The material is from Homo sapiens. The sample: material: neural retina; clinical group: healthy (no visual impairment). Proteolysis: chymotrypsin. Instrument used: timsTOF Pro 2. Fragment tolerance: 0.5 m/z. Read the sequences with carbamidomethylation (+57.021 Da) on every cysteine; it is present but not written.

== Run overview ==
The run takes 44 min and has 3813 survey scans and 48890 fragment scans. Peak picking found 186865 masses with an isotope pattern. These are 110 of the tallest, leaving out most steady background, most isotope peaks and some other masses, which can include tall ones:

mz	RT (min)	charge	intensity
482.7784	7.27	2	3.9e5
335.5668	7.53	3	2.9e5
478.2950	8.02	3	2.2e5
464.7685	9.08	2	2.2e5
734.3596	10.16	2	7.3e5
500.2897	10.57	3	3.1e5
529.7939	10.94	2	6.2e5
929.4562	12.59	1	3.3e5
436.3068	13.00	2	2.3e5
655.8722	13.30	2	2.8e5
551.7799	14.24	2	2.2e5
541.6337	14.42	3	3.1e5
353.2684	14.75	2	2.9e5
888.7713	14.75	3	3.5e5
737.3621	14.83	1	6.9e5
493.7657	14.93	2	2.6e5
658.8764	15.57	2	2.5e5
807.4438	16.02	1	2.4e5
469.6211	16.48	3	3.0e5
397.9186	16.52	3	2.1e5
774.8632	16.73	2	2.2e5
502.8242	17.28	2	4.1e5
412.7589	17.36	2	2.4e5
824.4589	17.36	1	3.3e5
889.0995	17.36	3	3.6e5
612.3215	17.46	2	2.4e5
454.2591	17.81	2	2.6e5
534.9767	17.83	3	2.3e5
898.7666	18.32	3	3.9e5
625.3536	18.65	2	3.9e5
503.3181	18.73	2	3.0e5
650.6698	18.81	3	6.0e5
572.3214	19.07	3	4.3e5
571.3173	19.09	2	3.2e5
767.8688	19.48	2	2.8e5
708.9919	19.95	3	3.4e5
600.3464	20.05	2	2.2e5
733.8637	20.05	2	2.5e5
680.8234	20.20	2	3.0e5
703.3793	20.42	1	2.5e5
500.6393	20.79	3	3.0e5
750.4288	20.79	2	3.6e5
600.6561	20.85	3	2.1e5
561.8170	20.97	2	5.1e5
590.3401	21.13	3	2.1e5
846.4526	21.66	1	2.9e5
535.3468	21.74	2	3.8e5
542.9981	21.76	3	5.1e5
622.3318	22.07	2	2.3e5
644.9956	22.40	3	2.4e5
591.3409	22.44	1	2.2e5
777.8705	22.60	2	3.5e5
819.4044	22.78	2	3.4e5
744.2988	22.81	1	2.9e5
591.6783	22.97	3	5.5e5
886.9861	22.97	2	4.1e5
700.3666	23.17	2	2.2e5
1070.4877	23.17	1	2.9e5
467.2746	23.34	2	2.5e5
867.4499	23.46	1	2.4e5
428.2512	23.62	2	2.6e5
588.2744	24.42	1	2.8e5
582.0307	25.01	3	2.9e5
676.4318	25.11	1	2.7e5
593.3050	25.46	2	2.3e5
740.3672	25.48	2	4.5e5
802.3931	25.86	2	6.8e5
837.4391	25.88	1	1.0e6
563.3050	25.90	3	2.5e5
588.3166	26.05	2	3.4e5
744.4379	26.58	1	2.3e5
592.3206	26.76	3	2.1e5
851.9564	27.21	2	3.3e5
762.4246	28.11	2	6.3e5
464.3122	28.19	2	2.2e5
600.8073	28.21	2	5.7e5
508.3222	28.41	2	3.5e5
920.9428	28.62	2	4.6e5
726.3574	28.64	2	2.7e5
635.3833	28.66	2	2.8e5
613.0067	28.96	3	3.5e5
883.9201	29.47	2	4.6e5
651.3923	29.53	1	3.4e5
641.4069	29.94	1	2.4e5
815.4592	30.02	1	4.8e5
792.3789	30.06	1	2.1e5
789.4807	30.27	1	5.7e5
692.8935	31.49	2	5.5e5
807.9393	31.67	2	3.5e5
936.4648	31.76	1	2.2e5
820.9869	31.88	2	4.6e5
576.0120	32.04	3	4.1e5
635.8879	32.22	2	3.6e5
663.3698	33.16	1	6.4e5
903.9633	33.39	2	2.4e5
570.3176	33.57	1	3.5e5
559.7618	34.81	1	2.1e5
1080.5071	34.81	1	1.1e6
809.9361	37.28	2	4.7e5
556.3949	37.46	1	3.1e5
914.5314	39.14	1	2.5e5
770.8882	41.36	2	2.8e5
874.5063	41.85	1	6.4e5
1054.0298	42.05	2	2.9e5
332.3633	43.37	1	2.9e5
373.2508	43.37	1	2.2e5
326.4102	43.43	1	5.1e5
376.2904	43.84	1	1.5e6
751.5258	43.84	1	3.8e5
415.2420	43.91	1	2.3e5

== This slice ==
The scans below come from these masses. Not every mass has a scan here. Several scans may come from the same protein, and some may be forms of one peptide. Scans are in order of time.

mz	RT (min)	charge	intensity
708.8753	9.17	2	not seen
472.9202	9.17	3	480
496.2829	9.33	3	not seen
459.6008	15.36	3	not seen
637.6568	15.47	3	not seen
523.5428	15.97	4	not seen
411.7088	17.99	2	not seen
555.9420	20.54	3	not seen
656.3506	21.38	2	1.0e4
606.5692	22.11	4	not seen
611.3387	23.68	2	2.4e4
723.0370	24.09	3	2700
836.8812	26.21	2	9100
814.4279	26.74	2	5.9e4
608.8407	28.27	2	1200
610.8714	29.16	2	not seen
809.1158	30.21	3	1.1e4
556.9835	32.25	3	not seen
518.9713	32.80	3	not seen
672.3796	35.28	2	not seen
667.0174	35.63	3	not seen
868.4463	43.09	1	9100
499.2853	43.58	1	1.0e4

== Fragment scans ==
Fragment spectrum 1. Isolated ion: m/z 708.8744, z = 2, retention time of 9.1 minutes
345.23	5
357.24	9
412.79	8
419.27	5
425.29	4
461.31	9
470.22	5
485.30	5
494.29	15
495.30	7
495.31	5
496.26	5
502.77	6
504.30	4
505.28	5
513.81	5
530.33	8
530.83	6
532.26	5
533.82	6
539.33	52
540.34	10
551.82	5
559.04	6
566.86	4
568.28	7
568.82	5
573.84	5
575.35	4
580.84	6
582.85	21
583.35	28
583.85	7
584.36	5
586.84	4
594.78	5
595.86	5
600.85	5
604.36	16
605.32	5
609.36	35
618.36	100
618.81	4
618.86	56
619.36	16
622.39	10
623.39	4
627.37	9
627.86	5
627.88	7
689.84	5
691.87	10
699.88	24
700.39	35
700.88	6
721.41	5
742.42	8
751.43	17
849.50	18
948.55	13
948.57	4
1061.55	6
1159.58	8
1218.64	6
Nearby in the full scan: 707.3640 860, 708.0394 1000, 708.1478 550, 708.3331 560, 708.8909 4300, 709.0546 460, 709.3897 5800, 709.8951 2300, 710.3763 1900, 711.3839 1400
ID: KEVHKQVVESAY
How sure: confident, 99%
Source protein: L-lactate dehydrogenase A chain (LDHA, P00338)
Annotated peaks: 357.24 (b3), 494.29 (b4), 539.33 (b9(2+)), 568.28 (y5), 582.85 (b10(2+)), 604.36 (b5-18), 609.36 (b11-18(2+)), 618.36 (b11(2+)), 622.39 (b5), 623.39 (b5+i), 699.88 (precursor-18(2+)), 849.50 (b7), 948.55 (b8), 1159.58 (y10), 1218.64 (b11-17)

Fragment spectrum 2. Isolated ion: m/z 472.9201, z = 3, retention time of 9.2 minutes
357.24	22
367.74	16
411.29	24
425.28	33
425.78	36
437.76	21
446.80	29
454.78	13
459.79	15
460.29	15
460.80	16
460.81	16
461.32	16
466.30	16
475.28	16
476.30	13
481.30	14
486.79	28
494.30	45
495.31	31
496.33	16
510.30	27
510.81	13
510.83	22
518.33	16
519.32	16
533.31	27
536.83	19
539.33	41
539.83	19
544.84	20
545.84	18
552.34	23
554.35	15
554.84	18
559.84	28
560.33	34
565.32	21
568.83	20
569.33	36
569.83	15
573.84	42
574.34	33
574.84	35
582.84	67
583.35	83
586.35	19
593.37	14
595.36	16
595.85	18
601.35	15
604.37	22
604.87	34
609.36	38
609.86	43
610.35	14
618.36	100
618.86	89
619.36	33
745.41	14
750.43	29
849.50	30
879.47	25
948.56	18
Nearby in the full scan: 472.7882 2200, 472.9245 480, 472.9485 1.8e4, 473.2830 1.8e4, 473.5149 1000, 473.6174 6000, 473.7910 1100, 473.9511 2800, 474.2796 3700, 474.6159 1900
The same neutral mass as scan 1, at another charge and at about the same time. Recurring here: that scan's b3, b4, b7, b8, b9(2+), b10(2+) and b11(2+).
ID: KEVHKQVVESAY
How sure: confident, 99%
Source protein: L-lactate dehydrogenase A chain (LDHA, P00338)
Annotated peaks: 357.24 (b3), 425.28 (b7(2+)), 494.30 (b4), 539.33 (b9(2+)), 582.84 (b10(2+)), 604.37 (b5-18), 618.36 (b11(2+)), 750.43 (b6), 849.50 (b7), 948.56 (b8)

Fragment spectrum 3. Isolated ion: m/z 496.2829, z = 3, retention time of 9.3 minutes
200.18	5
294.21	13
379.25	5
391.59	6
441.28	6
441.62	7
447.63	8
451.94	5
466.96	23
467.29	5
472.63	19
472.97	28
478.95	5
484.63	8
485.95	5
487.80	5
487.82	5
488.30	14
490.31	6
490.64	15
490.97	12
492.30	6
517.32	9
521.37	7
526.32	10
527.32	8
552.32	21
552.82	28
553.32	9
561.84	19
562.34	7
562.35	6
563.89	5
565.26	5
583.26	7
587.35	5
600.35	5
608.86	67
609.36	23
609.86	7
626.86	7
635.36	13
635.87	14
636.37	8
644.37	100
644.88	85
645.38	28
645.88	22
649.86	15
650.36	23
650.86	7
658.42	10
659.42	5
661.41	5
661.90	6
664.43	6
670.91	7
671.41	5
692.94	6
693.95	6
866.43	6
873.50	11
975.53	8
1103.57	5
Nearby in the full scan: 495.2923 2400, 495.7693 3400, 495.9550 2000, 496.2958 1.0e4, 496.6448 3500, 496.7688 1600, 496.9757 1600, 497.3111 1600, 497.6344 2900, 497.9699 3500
ID: AKALETNTHVKKF
How sure: confident, 99%
Source protein: Tropomodulin-2 (TMOD2, Q9NZR1)
Annotated peaks: 200.18 (b2), 294.21 (y2), 472.97 (y12(3+)), 487.82 (y8(2+)), 490.64 (precursor-18(3+)), 521.37 (y4), 552.32 (y9(2+)), 608.86 (y10(2+)), 635.36 (y11-18(2+)), 644.37 (y11(2+)), 658.42 (y5), 659.42 (y5+i), 661.41 (b12(2+)), 873.50 (y7), 1103.57 (y9)

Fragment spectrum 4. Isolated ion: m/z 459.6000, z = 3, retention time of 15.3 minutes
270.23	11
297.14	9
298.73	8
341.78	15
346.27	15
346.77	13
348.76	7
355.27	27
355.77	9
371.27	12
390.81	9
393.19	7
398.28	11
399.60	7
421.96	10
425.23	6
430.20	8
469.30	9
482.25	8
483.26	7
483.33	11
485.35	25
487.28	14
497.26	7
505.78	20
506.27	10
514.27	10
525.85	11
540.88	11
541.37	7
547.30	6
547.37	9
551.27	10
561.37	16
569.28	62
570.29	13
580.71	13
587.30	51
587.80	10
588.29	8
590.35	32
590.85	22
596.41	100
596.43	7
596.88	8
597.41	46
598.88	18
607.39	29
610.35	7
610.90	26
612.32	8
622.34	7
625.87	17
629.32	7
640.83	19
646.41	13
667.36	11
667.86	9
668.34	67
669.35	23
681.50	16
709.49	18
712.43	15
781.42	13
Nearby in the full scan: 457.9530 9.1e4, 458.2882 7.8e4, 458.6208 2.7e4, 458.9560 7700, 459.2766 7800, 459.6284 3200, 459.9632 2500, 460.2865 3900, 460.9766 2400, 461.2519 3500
ID: LRTPKIVSGKDY
How sure: confident, 99%
Source protein: L-lactate dehydrogenase A chain (LDHA, P00338)
Annotated peaks: 270.23 (b2), 297.14 (y2), 298.73 (b5(2+)), 355.27 (b6(2+)), 371.27 (b3), 425.23 (y3), 482.25 (y4), 540.88 (b10(2+)), 551.27 (y5-18), 569.28 (y5), 570.29 (y5+i), 596.41 (b5), 668.34 (y6), 669.35 (y6+i), 709.49 (b6), 781.42 (y7)

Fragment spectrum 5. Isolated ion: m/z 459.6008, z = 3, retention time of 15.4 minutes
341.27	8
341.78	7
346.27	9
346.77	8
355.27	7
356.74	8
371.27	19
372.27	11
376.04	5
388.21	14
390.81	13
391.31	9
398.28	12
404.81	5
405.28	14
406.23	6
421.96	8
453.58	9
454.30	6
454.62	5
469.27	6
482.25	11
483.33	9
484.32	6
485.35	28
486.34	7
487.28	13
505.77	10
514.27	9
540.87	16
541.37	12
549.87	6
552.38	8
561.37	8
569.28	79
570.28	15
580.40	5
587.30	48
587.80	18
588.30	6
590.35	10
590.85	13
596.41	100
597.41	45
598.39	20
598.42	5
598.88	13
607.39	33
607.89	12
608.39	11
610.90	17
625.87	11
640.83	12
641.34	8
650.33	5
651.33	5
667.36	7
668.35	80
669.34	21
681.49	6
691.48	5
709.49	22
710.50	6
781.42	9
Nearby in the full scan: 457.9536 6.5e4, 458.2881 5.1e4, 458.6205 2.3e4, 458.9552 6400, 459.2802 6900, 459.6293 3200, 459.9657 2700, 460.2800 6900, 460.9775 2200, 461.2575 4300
The same precursor as scan 4 and at about the same time. Recurring here: that scan's b5, b6, b6(2+), b10(2+), y4, y5, y6 and y7.
ID: LRTPKIVSGKDY
How sure: confident, 99%
Source protein: L-lactate dehydrogenase A chain (LDHA, P00338)
Annotated peaks: 355.27 (b6(2+)), 371.27 (b3), 391.31 (y7(2+)), 404.81 (b7(2+)), 482.25 (y4), 540.87 (b10(2+)), 569.28 (y5), 570.28 (y5+i), 596.41 (b5), 597.41 (b5+i), 650.33 (y6-18), 668.35 (y6), 669.34 (y6+i), 691.48 (b6-18), 709.49 (b6), 710.50 (b6+i), 781.42 (y7)

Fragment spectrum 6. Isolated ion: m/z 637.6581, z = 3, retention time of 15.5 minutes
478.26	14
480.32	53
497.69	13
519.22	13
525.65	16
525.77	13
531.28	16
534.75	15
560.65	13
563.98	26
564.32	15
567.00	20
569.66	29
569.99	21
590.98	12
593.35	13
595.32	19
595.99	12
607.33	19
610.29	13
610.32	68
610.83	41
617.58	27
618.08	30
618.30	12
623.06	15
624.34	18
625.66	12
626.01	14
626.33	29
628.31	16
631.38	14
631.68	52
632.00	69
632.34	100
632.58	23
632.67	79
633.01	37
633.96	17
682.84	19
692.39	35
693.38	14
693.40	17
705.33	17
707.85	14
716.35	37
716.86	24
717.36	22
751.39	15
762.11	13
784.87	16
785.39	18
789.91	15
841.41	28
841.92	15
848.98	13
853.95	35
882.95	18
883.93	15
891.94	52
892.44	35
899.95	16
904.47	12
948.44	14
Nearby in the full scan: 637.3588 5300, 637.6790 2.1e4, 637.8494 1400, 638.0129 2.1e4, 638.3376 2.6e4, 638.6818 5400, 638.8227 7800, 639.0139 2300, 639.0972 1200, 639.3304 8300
ID: KTLHPDLGTDKDKEQW
How sure: confident, 99%
Source protein: L-lactate dehydrogenase A chain (LDHA, P00338)
Annotated peaks: 480.32 (b4), 610.32 (y10(2+)), 632.00 (precursor-18(3+)), 692.39 (b6), 693.38 (b6+i), 705.33 (y5), 716.35 (y12(2+)), 784.87 (y13(2+)), 789.91 (b14(2+)), 841.41 (y14(2+)), 853.95 (b15(2+)), 891.94 (y15(2+)), 948.44 (y7)

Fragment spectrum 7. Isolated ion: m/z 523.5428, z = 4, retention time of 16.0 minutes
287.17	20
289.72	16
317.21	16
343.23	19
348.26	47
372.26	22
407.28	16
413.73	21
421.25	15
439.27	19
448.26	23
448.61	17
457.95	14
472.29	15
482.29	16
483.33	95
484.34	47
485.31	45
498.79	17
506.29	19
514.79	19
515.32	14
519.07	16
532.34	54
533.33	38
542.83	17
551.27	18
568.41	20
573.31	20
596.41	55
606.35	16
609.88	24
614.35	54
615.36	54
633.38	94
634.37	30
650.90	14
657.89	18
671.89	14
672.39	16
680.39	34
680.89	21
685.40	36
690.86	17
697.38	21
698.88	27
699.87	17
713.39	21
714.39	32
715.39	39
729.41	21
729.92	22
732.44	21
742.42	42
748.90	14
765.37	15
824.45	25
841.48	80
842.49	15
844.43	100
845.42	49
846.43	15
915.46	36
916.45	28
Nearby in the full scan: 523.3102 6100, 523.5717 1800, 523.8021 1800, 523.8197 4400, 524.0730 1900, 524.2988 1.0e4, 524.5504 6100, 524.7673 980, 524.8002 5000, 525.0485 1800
ID: RTPKIVSGKDYNVTANSKL
How sure: confident, 99%
Source protein: L-lactate dehydrogenase A chain (LDHA, P00338)
Annotated peaks: 348.26 (b6(2+)), 483.33 (b4), 532.34 (y5), 596.41 (b5), 633.38 (y6), 634.37 (y6+i), 680.39 (b12(2+)), 698.88 (y13(2+)), 729.92 (b13(2+)), 732.44 (y7)

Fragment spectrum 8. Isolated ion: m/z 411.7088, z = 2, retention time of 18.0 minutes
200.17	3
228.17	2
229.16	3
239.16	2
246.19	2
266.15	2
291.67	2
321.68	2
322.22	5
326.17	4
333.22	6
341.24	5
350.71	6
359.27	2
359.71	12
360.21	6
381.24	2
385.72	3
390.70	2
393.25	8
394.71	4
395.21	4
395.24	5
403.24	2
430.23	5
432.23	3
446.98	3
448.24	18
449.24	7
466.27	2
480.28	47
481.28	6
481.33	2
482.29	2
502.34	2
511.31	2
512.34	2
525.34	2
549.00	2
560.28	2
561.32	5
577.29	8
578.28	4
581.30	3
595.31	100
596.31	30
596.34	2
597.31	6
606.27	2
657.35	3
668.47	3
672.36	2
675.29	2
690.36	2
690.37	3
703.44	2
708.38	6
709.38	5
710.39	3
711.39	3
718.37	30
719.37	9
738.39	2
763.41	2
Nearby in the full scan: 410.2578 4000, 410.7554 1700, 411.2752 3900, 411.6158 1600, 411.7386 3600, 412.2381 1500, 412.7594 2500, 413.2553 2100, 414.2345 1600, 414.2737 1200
ID: NLDSARF
How sure: confident, 99%
Source protein: L-lactate dehydrogenase A chain (LDHA, P00338) (or a close relative)
Annotated peaks: 200.17 (a2), 322.22 (y2), 326.17 (b3-17), 393.25 (y3), 430.23 (b4), 480.28 (y4), 481.28 (y4+i), 577.29 (y5-18), 595.31 (y5), 596.31 (y5+i), 657.35 (b6), 690.37 (y6-18), 708.38 (y6)

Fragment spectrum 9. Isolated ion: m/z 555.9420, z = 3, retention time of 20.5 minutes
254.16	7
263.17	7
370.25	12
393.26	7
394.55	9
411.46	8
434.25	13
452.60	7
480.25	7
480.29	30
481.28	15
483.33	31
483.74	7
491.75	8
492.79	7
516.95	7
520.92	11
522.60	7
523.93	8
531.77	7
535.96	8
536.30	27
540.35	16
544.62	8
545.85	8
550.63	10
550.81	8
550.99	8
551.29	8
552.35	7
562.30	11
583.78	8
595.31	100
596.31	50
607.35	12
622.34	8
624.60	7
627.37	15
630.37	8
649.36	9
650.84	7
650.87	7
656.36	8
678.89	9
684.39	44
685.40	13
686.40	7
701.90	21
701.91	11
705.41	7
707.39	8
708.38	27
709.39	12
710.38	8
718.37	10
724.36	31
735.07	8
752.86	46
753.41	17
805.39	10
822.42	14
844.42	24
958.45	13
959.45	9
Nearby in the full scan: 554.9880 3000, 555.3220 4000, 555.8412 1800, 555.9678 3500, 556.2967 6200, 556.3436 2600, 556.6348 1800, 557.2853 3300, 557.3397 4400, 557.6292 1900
Relative to scan 8, this peptide measures about 843.40 Da heavier. Recurring here: that scan's y3, y4, y5 and y6.
ID: NRVIGSGCNLDSARF
How sure: confident, 99%
Source protein: L-lactate dehydrogenase A chain (LDHA, P00338) (or a close relative)
Annotated peaks: 254.16 (b2-17), 370.25 (b3), 393.26 (y3), 480.29 (y4), 483.33 (b4), 491.75 (y8(2+)), 536.30 (b10(2+)), 540.35 (b5), 595.31 (y5), 596.31 (y5+i), 627.37 (b6), 684.39 (b7), 685.40 (b7+i), 708.38 (y6), 709.39 (y6+i), 805.39 (y7-17), 822.42 (y7), 844.42 (b8), 958.45 (b9), 959.45 (b9+i)

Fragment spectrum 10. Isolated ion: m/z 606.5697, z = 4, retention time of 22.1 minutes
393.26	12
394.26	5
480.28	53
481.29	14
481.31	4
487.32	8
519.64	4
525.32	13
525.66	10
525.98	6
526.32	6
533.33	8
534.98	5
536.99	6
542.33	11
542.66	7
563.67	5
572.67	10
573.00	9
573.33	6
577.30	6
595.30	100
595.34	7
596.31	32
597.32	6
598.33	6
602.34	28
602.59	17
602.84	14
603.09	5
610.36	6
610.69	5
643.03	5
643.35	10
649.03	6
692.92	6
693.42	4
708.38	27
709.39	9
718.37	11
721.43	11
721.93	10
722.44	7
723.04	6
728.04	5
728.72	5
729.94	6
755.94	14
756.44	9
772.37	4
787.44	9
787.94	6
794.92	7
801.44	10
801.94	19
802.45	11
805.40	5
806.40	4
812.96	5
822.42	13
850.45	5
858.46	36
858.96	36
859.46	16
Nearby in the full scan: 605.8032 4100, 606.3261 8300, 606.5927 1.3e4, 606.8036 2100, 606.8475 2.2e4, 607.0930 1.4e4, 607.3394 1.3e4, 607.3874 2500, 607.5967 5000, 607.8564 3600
Compared with scan 9, the neutral mass is about 757.45 Da heavier. Recurring here: that scan's y3, y4, y5, y6 and y7.
ID: KISGFPKNRVIGSGCNLDSARF
How sure: confident, 99%
Source protein: L-lactate dehydrogenase A chain (LDHA, P00338) (or a close relative)
Annotated peaks: 393.26 (y3), 480.28 (y4), 481.29 (y4+i), 533.33 (b5), 573.00 (b16(3+)), 577.30 (y5-18), 595.30 (y5), 708.38 (y6), 709.39 (y6+i), 721.43 (b14(2+)), 801.44 (b15(2+)), 805.40 (y7-17), 822.42 (y7), 858.46 (b16(2+))

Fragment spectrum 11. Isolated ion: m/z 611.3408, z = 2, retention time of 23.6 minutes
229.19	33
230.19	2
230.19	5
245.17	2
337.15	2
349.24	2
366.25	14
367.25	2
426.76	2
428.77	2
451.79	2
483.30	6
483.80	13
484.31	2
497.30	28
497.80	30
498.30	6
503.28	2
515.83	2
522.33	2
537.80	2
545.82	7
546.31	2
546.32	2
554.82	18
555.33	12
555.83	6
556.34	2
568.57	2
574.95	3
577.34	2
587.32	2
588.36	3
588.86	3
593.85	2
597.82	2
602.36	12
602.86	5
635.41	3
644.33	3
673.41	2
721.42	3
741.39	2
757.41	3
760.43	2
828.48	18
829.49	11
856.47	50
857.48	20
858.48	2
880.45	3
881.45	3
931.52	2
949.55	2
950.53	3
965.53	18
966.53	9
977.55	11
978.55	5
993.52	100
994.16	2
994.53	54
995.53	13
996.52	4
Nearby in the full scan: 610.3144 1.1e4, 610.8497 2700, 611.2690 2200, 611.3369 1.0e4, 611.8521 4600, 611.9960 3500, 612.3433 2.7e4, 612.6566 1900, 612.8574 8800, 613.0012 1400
ID: LMGERLGVHPL
How sure: confident, 99%
Source protein: L-lactate dehydrogenase A chain (LDHA, P00338)
Annotated peaks: 229.19 (y2), 245.17 (b2), 366.25 (y3), 367.25 (y3+i), 497.30 (b9(2+)), 522.33 (y5), 554.82 (y10(2+)), 587.32 (b5), 602.36 (precursor-18(2+)), 635.41 (y6), 757.41 (b7), 828.48 (a8), 856.47 (b8), 857.48 (b8+i), 965.53 (a9), 977.55 (y9), 978.55 (y9+i), 993.52 (b9)

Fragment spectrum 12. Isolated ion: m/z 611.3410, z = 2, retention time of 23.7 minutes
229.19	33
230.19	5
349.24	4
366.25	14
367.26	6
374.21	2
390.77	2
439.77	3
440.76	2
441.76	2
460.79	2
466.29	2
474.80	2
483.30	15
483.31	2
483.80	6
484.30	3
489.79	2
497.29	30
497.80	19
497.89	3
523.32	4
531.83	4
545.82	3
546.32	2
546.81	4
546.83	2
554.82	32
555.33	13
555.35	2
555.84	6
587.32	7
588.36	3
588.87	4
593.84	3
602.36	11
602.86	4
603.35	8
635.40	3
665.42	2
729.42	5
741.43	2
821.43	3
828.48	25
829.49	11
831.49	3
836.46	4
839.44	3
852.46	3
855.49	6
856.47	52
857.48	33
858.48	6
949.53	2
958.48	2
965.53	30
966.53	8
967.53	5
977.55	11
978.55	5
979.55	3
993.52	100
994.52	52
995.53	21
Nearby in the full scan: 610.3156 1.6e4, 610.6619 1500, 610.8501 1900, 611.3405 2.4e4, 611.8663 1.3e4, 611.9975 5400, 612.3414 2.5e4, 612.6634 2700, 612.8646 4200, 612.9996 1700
Same precursor as scan 11 and at about the same time. Shared peaks include that scan's b8, b9, b9(2+), y2, y3, y6, y9 and y10(2+).
ID: LMGERLGVHPL
How sure: confident, 99%
Source protein: L-lactate dehydrogenase A chain (LDHA, P00338)
Annotated peaks: 229.19 (y2), 366.25 (y3), 460.79 (y8(2+)), 497.29 (b9(2+)), 554.82 (y10(2+)), 587.32 (b5), 588.36 (b5+i), 602.36 (precursor-18(2+)), 635.40 (y6), 729.42 (a7), 828.48 (a8), 839.44 (b8-17), 856.47 (b8), 857.48 (b8+i), 965.53 (a9), 977.55 (y9), 978.55 (y9+i), 993.52 (b9), 994.52 (b9+i)

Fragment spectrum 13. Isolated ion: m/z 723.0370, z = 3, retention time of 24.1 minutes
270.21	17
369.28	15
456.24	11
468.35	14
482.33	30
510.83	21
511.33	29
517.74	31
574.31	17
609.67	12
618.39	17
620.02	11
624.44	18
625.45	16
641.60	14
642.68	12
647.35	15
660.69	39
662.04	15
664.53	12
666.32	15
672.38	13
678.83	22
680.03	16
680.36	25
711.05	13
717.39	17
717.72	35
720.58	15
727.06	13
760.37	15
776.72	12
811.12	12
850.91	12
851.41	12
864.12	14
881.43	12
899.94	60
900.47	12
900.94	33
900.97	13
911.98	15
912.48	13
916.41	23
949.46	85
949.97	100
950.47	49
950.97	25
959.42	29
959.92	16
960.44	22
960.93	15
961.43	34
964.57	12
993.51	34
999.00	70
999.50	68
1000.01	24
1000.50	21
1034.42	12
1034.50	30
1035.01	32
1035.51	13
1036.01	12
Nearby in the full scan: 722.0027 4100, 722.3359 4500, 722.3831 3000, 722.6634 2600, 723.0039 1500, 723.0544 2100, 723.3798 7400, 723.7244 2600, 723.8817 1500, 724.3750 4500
ID: VAVVVRPGNAGLTDDEKTYY
How sure: confident, 99%
Source protein: Enolase-phosphatase E1 (ENOPH1, Q9UHY7)
Annotated peaks: 270.21 (b3), 369.28 (b4), 468.35 (b5), 482.33 (b10(2+)), 510.83 (b11(2+)), 517.74 (y8(2+)), 574.31 (y4), 624.44 (b6), 899.94 (y16(2+)), 911.98 (b18(2+)), 949.97 (y17(2+)), 993.51 (b19(2+)), 999.00 (y18(2+)), 1034.42 (y8), 1035.01 (y19(2+))

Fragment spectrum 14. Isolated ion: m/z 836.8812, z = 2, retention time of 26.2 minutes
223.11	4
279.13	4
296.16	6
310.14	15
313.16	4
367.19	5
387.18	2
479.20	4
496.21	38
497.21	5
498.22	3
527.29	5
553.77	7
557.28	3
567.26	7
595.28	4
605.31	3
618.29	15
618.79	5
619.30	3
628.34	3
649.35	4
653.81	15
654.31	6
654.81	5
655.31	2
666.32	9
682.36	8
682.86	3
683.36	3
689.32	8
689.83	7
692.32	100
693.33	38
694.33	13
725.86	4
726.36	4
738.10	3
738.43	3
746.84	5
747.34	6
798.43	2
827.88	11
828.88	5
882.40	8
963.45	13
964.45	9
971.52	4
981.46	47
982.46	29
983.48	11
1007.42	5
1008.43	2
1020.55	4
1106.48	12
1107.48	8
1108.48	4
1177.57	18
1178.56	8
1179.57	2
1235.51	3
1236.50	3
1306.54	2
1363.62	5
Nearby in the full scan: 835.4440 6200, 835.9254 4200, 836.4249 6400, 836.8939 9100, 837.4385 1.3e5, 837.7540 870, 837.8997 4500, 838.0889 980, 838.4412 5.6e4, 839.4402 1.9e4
ID: VLGEHGDSSVPVWSGM[+15.9949]
How sure: fairly confident, 90%
Source protein: L-lactate dehydrogenase A chain (LDHA, P00338)
Annotated peaks: 223.11 (y2), 310.14 (y3), 479.20 (y4-17), 496.21 (y4), 497.21 (y4+i), 595.28 (y5), 692.32 (y6), 693.33 (y6+i), 827.88 (precursor-18(2+)), 882.40 (b9), 963.45 (b10-18), 964.45 (b10-18+i), 981.46 (b10), 982.46 (b10+i), 1177.57 (b12), 1178.56 (b12+i), 1363.62 (b13)

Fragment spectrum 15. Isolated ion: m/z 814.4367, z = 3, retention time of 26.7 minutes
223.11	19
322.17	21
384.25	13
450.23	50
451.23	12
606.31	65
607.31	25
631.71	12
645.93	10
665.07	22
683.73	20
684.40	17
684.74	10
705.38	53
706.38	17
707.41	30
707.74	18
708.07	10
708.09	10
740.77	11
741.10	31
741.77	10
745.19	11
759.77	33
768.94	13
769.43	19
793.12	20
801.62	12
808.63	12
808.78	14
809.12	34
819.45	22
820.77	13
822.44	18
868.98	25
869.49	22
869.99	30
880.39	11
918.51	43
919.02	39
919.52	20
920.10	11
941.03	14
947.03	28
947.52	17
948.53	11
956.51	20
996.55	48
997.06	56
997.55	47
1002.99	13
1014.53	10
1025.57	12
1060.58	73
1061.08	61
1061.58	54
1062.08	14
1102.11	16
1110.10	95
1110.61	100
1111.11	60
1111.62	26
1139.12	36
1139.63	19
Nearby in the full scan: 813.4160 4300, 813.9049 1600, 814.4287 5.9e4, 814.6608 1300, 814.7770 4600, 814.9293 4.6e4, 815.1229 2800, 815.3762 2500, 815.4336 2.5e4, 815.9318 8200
ID: NLLKEEQTPQNKITVVGVGAVGM[+15.9949]
How sure: confident, 99%
Source protein: L-lactate dehydrogenase A chain (LDHA, P00338)
Annotated peaks: 223.11 (y2), 322.17 (y3), 450.23 (y5), 451.23 (y5+i), 606.31 (y7), 607.31 (y7+i), 665.07 (b18(3+)), 705.38 (y8), 706.38 (y8+i), 707.74 (b20(3+)), 740.77 (b21(3+)), 759.77 (b22(3+)), 768.94 (b13(2+)), 808.78 (precursor-18(3+)), 819.45 (b14(2+)), 868.98 (b15(2+)), 918.51 (b16(2+)), 947.03 (b17(2+)), 956.51 (b8), 997.06 (b18(2+)), 1025.57 (b19(2+) or a9), 1060.58 (b20(2+)), 1110.61 (b21(2+)), 1139.12 (b22(2+))

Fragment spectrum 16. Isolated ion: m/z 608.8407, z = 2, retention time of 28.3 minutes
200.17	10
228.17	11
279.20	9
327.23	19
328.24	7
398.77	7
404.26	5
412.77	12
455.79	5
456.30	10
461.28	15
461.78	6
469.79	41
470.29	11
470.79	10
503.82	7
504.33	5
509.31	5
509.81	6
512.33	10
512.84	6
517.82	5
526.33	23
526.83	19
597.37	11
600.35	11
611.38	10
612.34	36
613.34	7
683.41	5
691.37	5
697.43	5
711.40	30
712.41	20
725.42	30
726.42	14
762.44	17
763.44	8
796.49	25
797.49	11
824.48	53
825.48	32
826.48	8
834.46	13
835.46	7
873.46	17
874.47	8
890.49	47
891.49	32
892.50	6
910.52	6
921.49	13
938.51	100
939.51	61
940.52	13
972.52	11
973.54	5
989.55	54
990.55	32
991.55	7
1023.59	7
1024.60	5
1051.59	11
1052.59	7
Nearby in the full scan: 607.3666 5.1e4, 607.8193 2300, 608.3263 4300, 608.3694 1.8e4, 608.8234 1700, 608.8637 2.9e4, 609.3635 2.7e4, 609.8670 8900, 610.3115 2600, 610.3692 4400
ID: NLVQRNVNIF
How sure: confident, 99%
Source protein: L-lactate dehydrogenase A chain (LDHA, P00338)
Annotated peaks: 200.17 (a2), 228.17 (b2), 279.20 (y2), 327.23 (b3), 412.77 (b7(2+)), 469.79 (b8(2+)), 526.33 (b9(2+)), 611.38 (b5), 697.43 (a6), 725.42 (b6), 726.42 (b6+i), 762.44 (y6), 763.44 (y6+i), 796.49 (a7), 824.48 (b7), 825.48 (b7+i), 873.46 (y7-17), 874.47 (y7-17+i), 890.49 (y7), 891.49 (y7+i), 910.52 (a8), 921.49 (b8-17), 938.51 (b8), 939.51 (b8+i), 972.52 (y8-17), 973.54 (y8-17+i), 989.55 (y8), 990.55 (y8+i), 1023.59 (a9), 1051.59 (b9), 1052.59 (b9+i)

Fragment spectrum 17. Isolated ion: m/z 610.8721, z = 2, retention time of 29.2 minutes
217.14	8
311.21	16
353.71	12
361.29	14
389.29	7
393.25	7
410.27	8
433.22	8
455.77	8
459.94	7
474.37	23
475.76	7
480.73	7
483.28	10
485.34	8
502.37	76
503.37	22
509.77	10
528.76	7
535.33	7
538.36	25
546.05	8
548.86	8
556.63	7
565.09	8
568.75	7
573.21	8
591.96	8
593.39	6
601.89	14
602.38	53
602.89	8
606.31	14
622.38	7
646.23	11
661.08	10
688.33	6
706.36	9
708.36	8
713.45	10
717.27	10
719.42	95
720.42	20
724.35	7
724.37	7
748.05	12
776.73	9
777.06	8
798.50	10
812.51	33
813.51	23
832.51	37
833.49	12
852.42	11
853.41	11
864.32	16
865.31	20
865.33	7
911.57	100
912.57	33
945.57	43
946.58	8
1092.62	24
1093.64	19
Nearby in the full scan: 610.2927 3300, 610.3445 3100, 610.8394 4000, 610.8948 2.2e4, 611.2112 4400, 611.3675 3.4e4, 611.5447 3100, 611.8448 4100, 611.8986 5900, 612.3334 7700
ID: KFIIPNVVKY
How sure: confident, 99%
Source protein: L-lactate dehydrogenase A chain (LDHA, P00338)
Annotated peaks: 361.29 (a3), 389.29 (b3), 474.37 (a4), 485.34 (b4-17), 502.37 (b4), 503.37 (b4+i), 601.89 (precursor-18(2+)), 622.38 (y5), 713.45 (b6), 719.42 (y6), 720.42 (y6+i), 812.51 (b7), 832.51 (y7), 833.49 (y7+i), 911.57 (b8), 912.57 (b8+i), 945.57 (y8), 946.58 (y8+i), 1092.62 (y9), 1093.64 (y9+i)

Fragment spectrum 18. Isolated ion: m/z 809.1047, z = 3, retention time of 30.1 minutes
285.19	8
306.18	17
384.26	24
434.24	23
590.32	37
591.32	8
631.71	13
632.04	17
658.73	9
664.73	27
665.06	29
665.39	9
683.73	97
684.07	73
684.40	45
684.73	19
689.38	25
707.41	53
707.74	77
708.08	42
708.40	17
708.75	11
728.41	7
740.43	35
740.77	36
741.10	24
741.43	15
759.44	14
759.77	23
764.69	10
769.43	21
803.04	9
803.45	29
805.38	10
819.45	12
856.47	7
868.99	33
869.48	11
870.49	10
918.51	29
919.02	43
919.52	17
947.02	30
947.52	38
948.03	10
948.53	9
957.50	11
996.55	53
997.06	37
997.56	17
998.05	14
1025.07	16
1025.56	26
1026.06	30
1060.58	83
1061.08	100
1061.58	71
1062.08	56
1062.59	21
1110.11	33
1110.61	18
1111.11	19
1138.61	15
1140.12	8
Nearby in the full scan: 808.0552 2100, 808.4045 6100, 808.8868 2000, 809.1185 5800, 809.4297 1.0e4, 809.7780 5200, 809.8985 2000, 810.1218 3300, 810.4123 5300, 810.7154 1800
Against scan 15, this peptide measures about 16.00 Da lighter. Recurring here: that scan's b14(2+), b15(2+), b16(2+), b17(2+), b20(3+) and b21(3+). Moved by the same mass: scan 15's y3 to 306.18, y5 to 434.24, y7 to 590.32, y8 to 689.38.
ID: NLLKEEQTPQNKITVVGVGAVGM
How sure: fairly confident, 90%
Source protein: L-lactate dehydrogenase A chain (LDHA, P00338)
Annotated peaks: 306.18 (y3), 434.24 (y5), 590.32 (y7), 683.73 (b19(3+)), 689.38 (y8), 707.74 (b20(3+)), 740.77 (b21(3+)), 759.77 (b22(3+) or b13-18(2+)), 803.45 (precursor-18(3+)), 819.45 (b14(2+)), 868.99 (b15(2+)), 918.51 (b16(2+)), 947.52 (b17(2+)), 996.55 (b18(2+)), 1025.07 (b19(2+)), 1061.08 (b20(2+)), 1110.11 (b21(2+)), 1138.61 (b22(2+))

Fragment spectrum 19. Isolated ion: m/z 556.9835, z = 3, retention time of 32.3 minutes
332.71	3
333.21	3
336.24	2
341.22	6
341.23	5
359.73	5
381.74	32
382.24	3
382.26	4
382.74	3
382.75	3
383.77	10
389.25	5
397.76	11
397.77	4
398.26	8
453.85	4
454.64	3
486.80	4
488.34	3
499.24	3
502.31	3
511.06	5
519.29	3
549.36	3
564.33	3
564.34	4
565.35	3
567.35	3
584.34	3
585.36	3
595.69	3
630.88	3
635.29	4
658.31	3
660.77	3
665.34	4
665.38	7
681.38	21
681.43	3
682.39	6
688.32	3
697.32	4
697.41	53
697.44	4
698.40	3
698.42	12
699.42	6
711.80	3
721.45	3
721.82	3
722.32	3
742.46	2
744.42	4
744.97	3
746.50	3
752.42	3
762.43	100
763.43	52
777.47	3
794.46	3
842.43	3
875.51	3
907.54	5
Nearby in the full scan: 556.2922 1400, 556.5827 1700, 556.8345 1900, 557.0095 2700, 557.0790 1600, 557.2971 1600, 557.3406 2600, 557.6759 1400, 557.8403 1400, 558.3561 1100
ID: NNIKNIPIPTLREF
How sure: confident, 99%
Source protein: Tropomodulin-2 (TMOD2, Q9NZR1)
Annotated peaks: 381.74 (y6(2+)), 397.76 (b7(2+)), 564.34 (y4), 584.34 (b5), 665.38 (y5), 697.41 (b6), 762.43 (y6), 763.43 (y6+i), 794.46 (b7), 875.51 (y7), 907.54 (b8)

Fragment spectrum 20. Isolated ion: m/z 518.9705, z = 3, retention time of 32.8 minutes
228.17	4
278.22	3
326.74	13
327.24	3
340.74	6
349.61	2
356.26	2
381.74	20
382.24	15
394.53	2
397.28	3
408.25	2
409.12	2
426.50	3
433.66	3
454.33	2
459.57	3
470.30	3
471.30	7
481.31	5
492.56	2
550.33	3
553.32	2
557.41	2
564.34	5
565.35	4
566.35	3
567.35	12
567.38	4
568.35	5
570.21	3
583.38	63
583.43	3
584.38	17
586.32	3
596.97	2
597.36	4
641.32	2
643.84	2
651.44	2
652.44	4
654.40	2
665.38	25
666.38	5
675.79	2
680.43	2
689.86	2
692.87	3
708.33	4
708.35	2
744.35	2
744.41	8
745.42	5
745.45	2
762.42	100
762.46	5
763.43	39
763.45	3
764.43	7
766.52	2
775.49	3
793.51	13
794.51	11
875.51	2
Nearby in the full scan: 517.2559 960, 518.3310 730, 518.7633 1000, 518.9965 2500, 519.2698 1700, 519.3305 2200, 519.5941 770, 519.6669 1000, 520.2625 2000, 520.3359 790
Compared with scan 19, this peptide measures about 114.04 Da lighter. Recurring here: that scan's y4, y5, y6, y6(2+) and y7. Shifted by that mass, divided by the ion's charge: that scan's b5 to 470.30 (b4 here), b6 to 583.38 (b5 here), b7 to 680.43 (b6 here), b7(2+) to 340.74 (b6(2+) here), b8 to 793.51 (b7 here).
ID: NIKNIPIPTLREF
How sure: confident, 99%
Source protein: Tropomodulin-2 (TMOD2, Q9NZR1)
Annotated peaks: 228.17 (b2), 340.74 (b6(2+)), 356.26 (b3), 381.74 (y6(2+)), 397.28 (b7(2+)), 470.30 (b4), 564.34 (y4), 583.38 (b5), 665.38 (y5), 666.38 (y5+i), 680.43 (b6), 762.42 (y6), 793.51 (b7), 875.51 (y7)

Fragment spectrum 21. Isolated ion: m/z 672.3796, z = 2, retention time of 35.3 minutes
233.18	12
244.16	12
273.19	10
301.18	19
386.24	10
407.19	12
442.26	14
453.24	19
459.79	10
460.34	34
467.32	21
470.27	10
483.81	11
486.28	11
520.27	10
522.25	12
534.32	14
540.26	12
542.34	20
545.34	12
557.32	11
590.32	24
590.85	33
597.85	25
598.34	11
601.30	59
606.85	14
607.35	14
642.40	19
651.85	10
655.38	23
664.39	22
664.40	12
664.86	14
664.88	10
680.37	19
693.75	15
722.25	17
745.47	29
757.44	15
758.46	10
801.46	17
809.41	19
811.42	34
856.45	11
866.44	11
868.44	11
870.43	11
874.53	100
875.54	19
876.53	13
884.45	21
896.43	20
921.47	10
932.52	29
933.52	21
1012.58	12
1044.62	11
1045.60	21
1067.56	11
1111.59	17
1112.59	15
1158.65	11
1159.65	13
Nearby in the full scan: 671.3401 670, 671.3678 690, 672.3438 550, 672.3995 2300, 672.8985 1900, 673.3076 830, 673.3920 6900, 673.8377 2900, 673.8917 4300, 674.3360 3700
ID: GQNGISDLVKVTL
How sure: confident, 99%
Source protein: L-lactate dehydrogenase A chain (LDHA, P00338)
Annotated peaks: 233.18 (y2), 442.26 (a5 or y4-18), 453.24 (b5-17), 460.34 (y4), 470.27 (b5), 540.26 (b6-17), 542.34 (y5-17), 557.32 (b6), 655.38 (y6-17 or b7-17), 866.44 (b9-18), 874.53 (y8), 875.54 (y8+i), 884.45 (b9), 1012.58 (b10), 1044.62 (y10), 1111.59 (b11), 1112.59 (b11+i), 1158.65 (y11)

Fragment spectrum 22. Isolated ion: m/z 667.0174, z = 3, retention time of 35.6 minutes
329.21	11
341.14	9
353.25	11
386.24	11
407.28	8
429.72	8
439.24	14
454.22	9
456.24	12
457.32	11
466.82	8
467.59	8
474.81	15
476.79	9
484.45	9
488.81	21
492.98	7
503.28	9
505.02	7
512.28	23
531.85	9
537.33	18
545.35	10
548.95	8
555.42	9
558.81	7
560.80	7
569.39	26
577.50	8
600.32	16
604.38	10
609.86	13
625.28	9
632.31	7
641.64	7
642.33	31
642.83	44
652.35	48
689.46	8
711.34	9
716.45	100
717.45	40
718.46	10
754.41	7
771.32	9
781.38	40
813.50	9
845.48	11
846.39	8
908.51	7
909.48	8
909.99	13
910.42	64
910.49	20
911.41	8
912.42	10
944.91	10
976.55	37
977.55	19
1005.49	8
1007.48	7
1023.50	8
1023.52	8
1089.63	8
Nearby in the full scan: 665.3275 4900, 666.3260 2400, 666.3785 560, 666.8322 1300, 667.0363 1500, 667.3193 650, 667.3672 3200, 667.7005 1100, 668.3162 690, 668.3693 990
ID: VKDILFPYIEENVKEY
How sure: confident, 99%
Source protein: Enolase-phosphatase E1 (ENOPH1, Q9UHY7)
Annotated peaks: 407.28 (b7(2+)), 439.24 (y3), 456.24 (b4), 488.81 (b8(2+)), 512.28 (y8(2+)), 545.35 (b9(2+)), 569.39 (b5), 609.86 (b10(2+)), 642.33 (y10(2+)), 652.35 (y5), 716.45 (b6), 717.45 (b6+i), 781.38 (y6), 813.50 (b7), 909.48 (b15(2+)), 910.42 (y7), 976.55 (b8), 977.55 (b8+i), 1023.52 (y8), 1089.63 (b9)

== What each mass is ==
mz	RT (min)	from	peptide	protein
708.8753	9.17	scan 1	KEVHKQVVESAY	LDHA
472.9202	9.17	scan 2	KEVHKQVVESAY	LDHA
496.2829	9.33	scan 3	AKALETNTHVKKF	TMOD2
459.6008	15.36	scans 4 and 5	LRTPKIVSGKDY	LDHA
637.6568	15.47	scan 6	KTLHPDLGTDKDKEQW	LDHA
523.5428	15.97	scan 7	RTPKIVSGKDYNVTANSKL	LDHA
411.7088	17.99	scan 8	NLDSARF	LDHA (or a close relative)
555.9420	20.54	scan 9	NRVIGSGCNLDSARF	LDHA (or a close relative)
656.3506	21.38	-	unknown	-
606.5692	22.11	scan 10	KISGFPKNRVIGSGCNLDSARF	LDHA (or a close relative)
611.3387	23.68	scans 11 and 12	LMGERLGVHPL	LDHA
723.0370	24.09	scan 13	VAVVVRPGNAGLTDDEKTYY	ENOPH1
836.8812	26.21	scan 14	VLGEHGDSSVPVWSGM[+15.9949]	LDHA
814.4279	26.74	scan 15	NLLKEEQTPQNKITVVGVGAVGM[+15.9949]	LDHA
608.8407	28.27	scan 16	NLVQRNVNIF	LDHA
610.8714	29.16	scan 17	KFIIPNVVKY	LDHA
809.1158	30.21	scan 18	NLLKEEQTPQNKITVVGVGAVGM	LDHA
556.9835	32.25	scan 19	NNIKNIPIPTLREF	TMOD2
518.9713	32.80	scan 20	NIKNIPIPTLREF	TMOD2
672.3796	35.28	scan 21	GQNGISDLVKVTL	LDHA
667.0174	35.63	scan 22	VKDILFPYIEENVKEY	ENOPH1
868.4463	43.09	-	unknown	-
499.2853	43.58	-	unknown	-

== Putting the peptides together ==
- Scans 1, 2, 4, 5, 6, 7, 8, 9, 10, 11, 12, 14, 15, 16, 17, 18 and 21: 13 peptides of L-lactate dehydrogenase A chain (LDHA, P00338). These scans cover residues 11-33, 72-91, 108-127, 149-170, 173-183, 189-204, 212-239 and 296-308 of its 332 residues. 3 of the peptides could also come from a close relative.
- Scans 3, 19 and 20: 3 peptides of Tropomodulin-2 (TMOD2, Q9NZR1). These scans cover residues 205-231 of its 351 residues.
- Scans 13 and 22: 2 peptides of Enolase-phosphatase E1 (ENOPH1, Q9UHY7). These scans cover residues 27-42 and 227-246 of its 261 residues.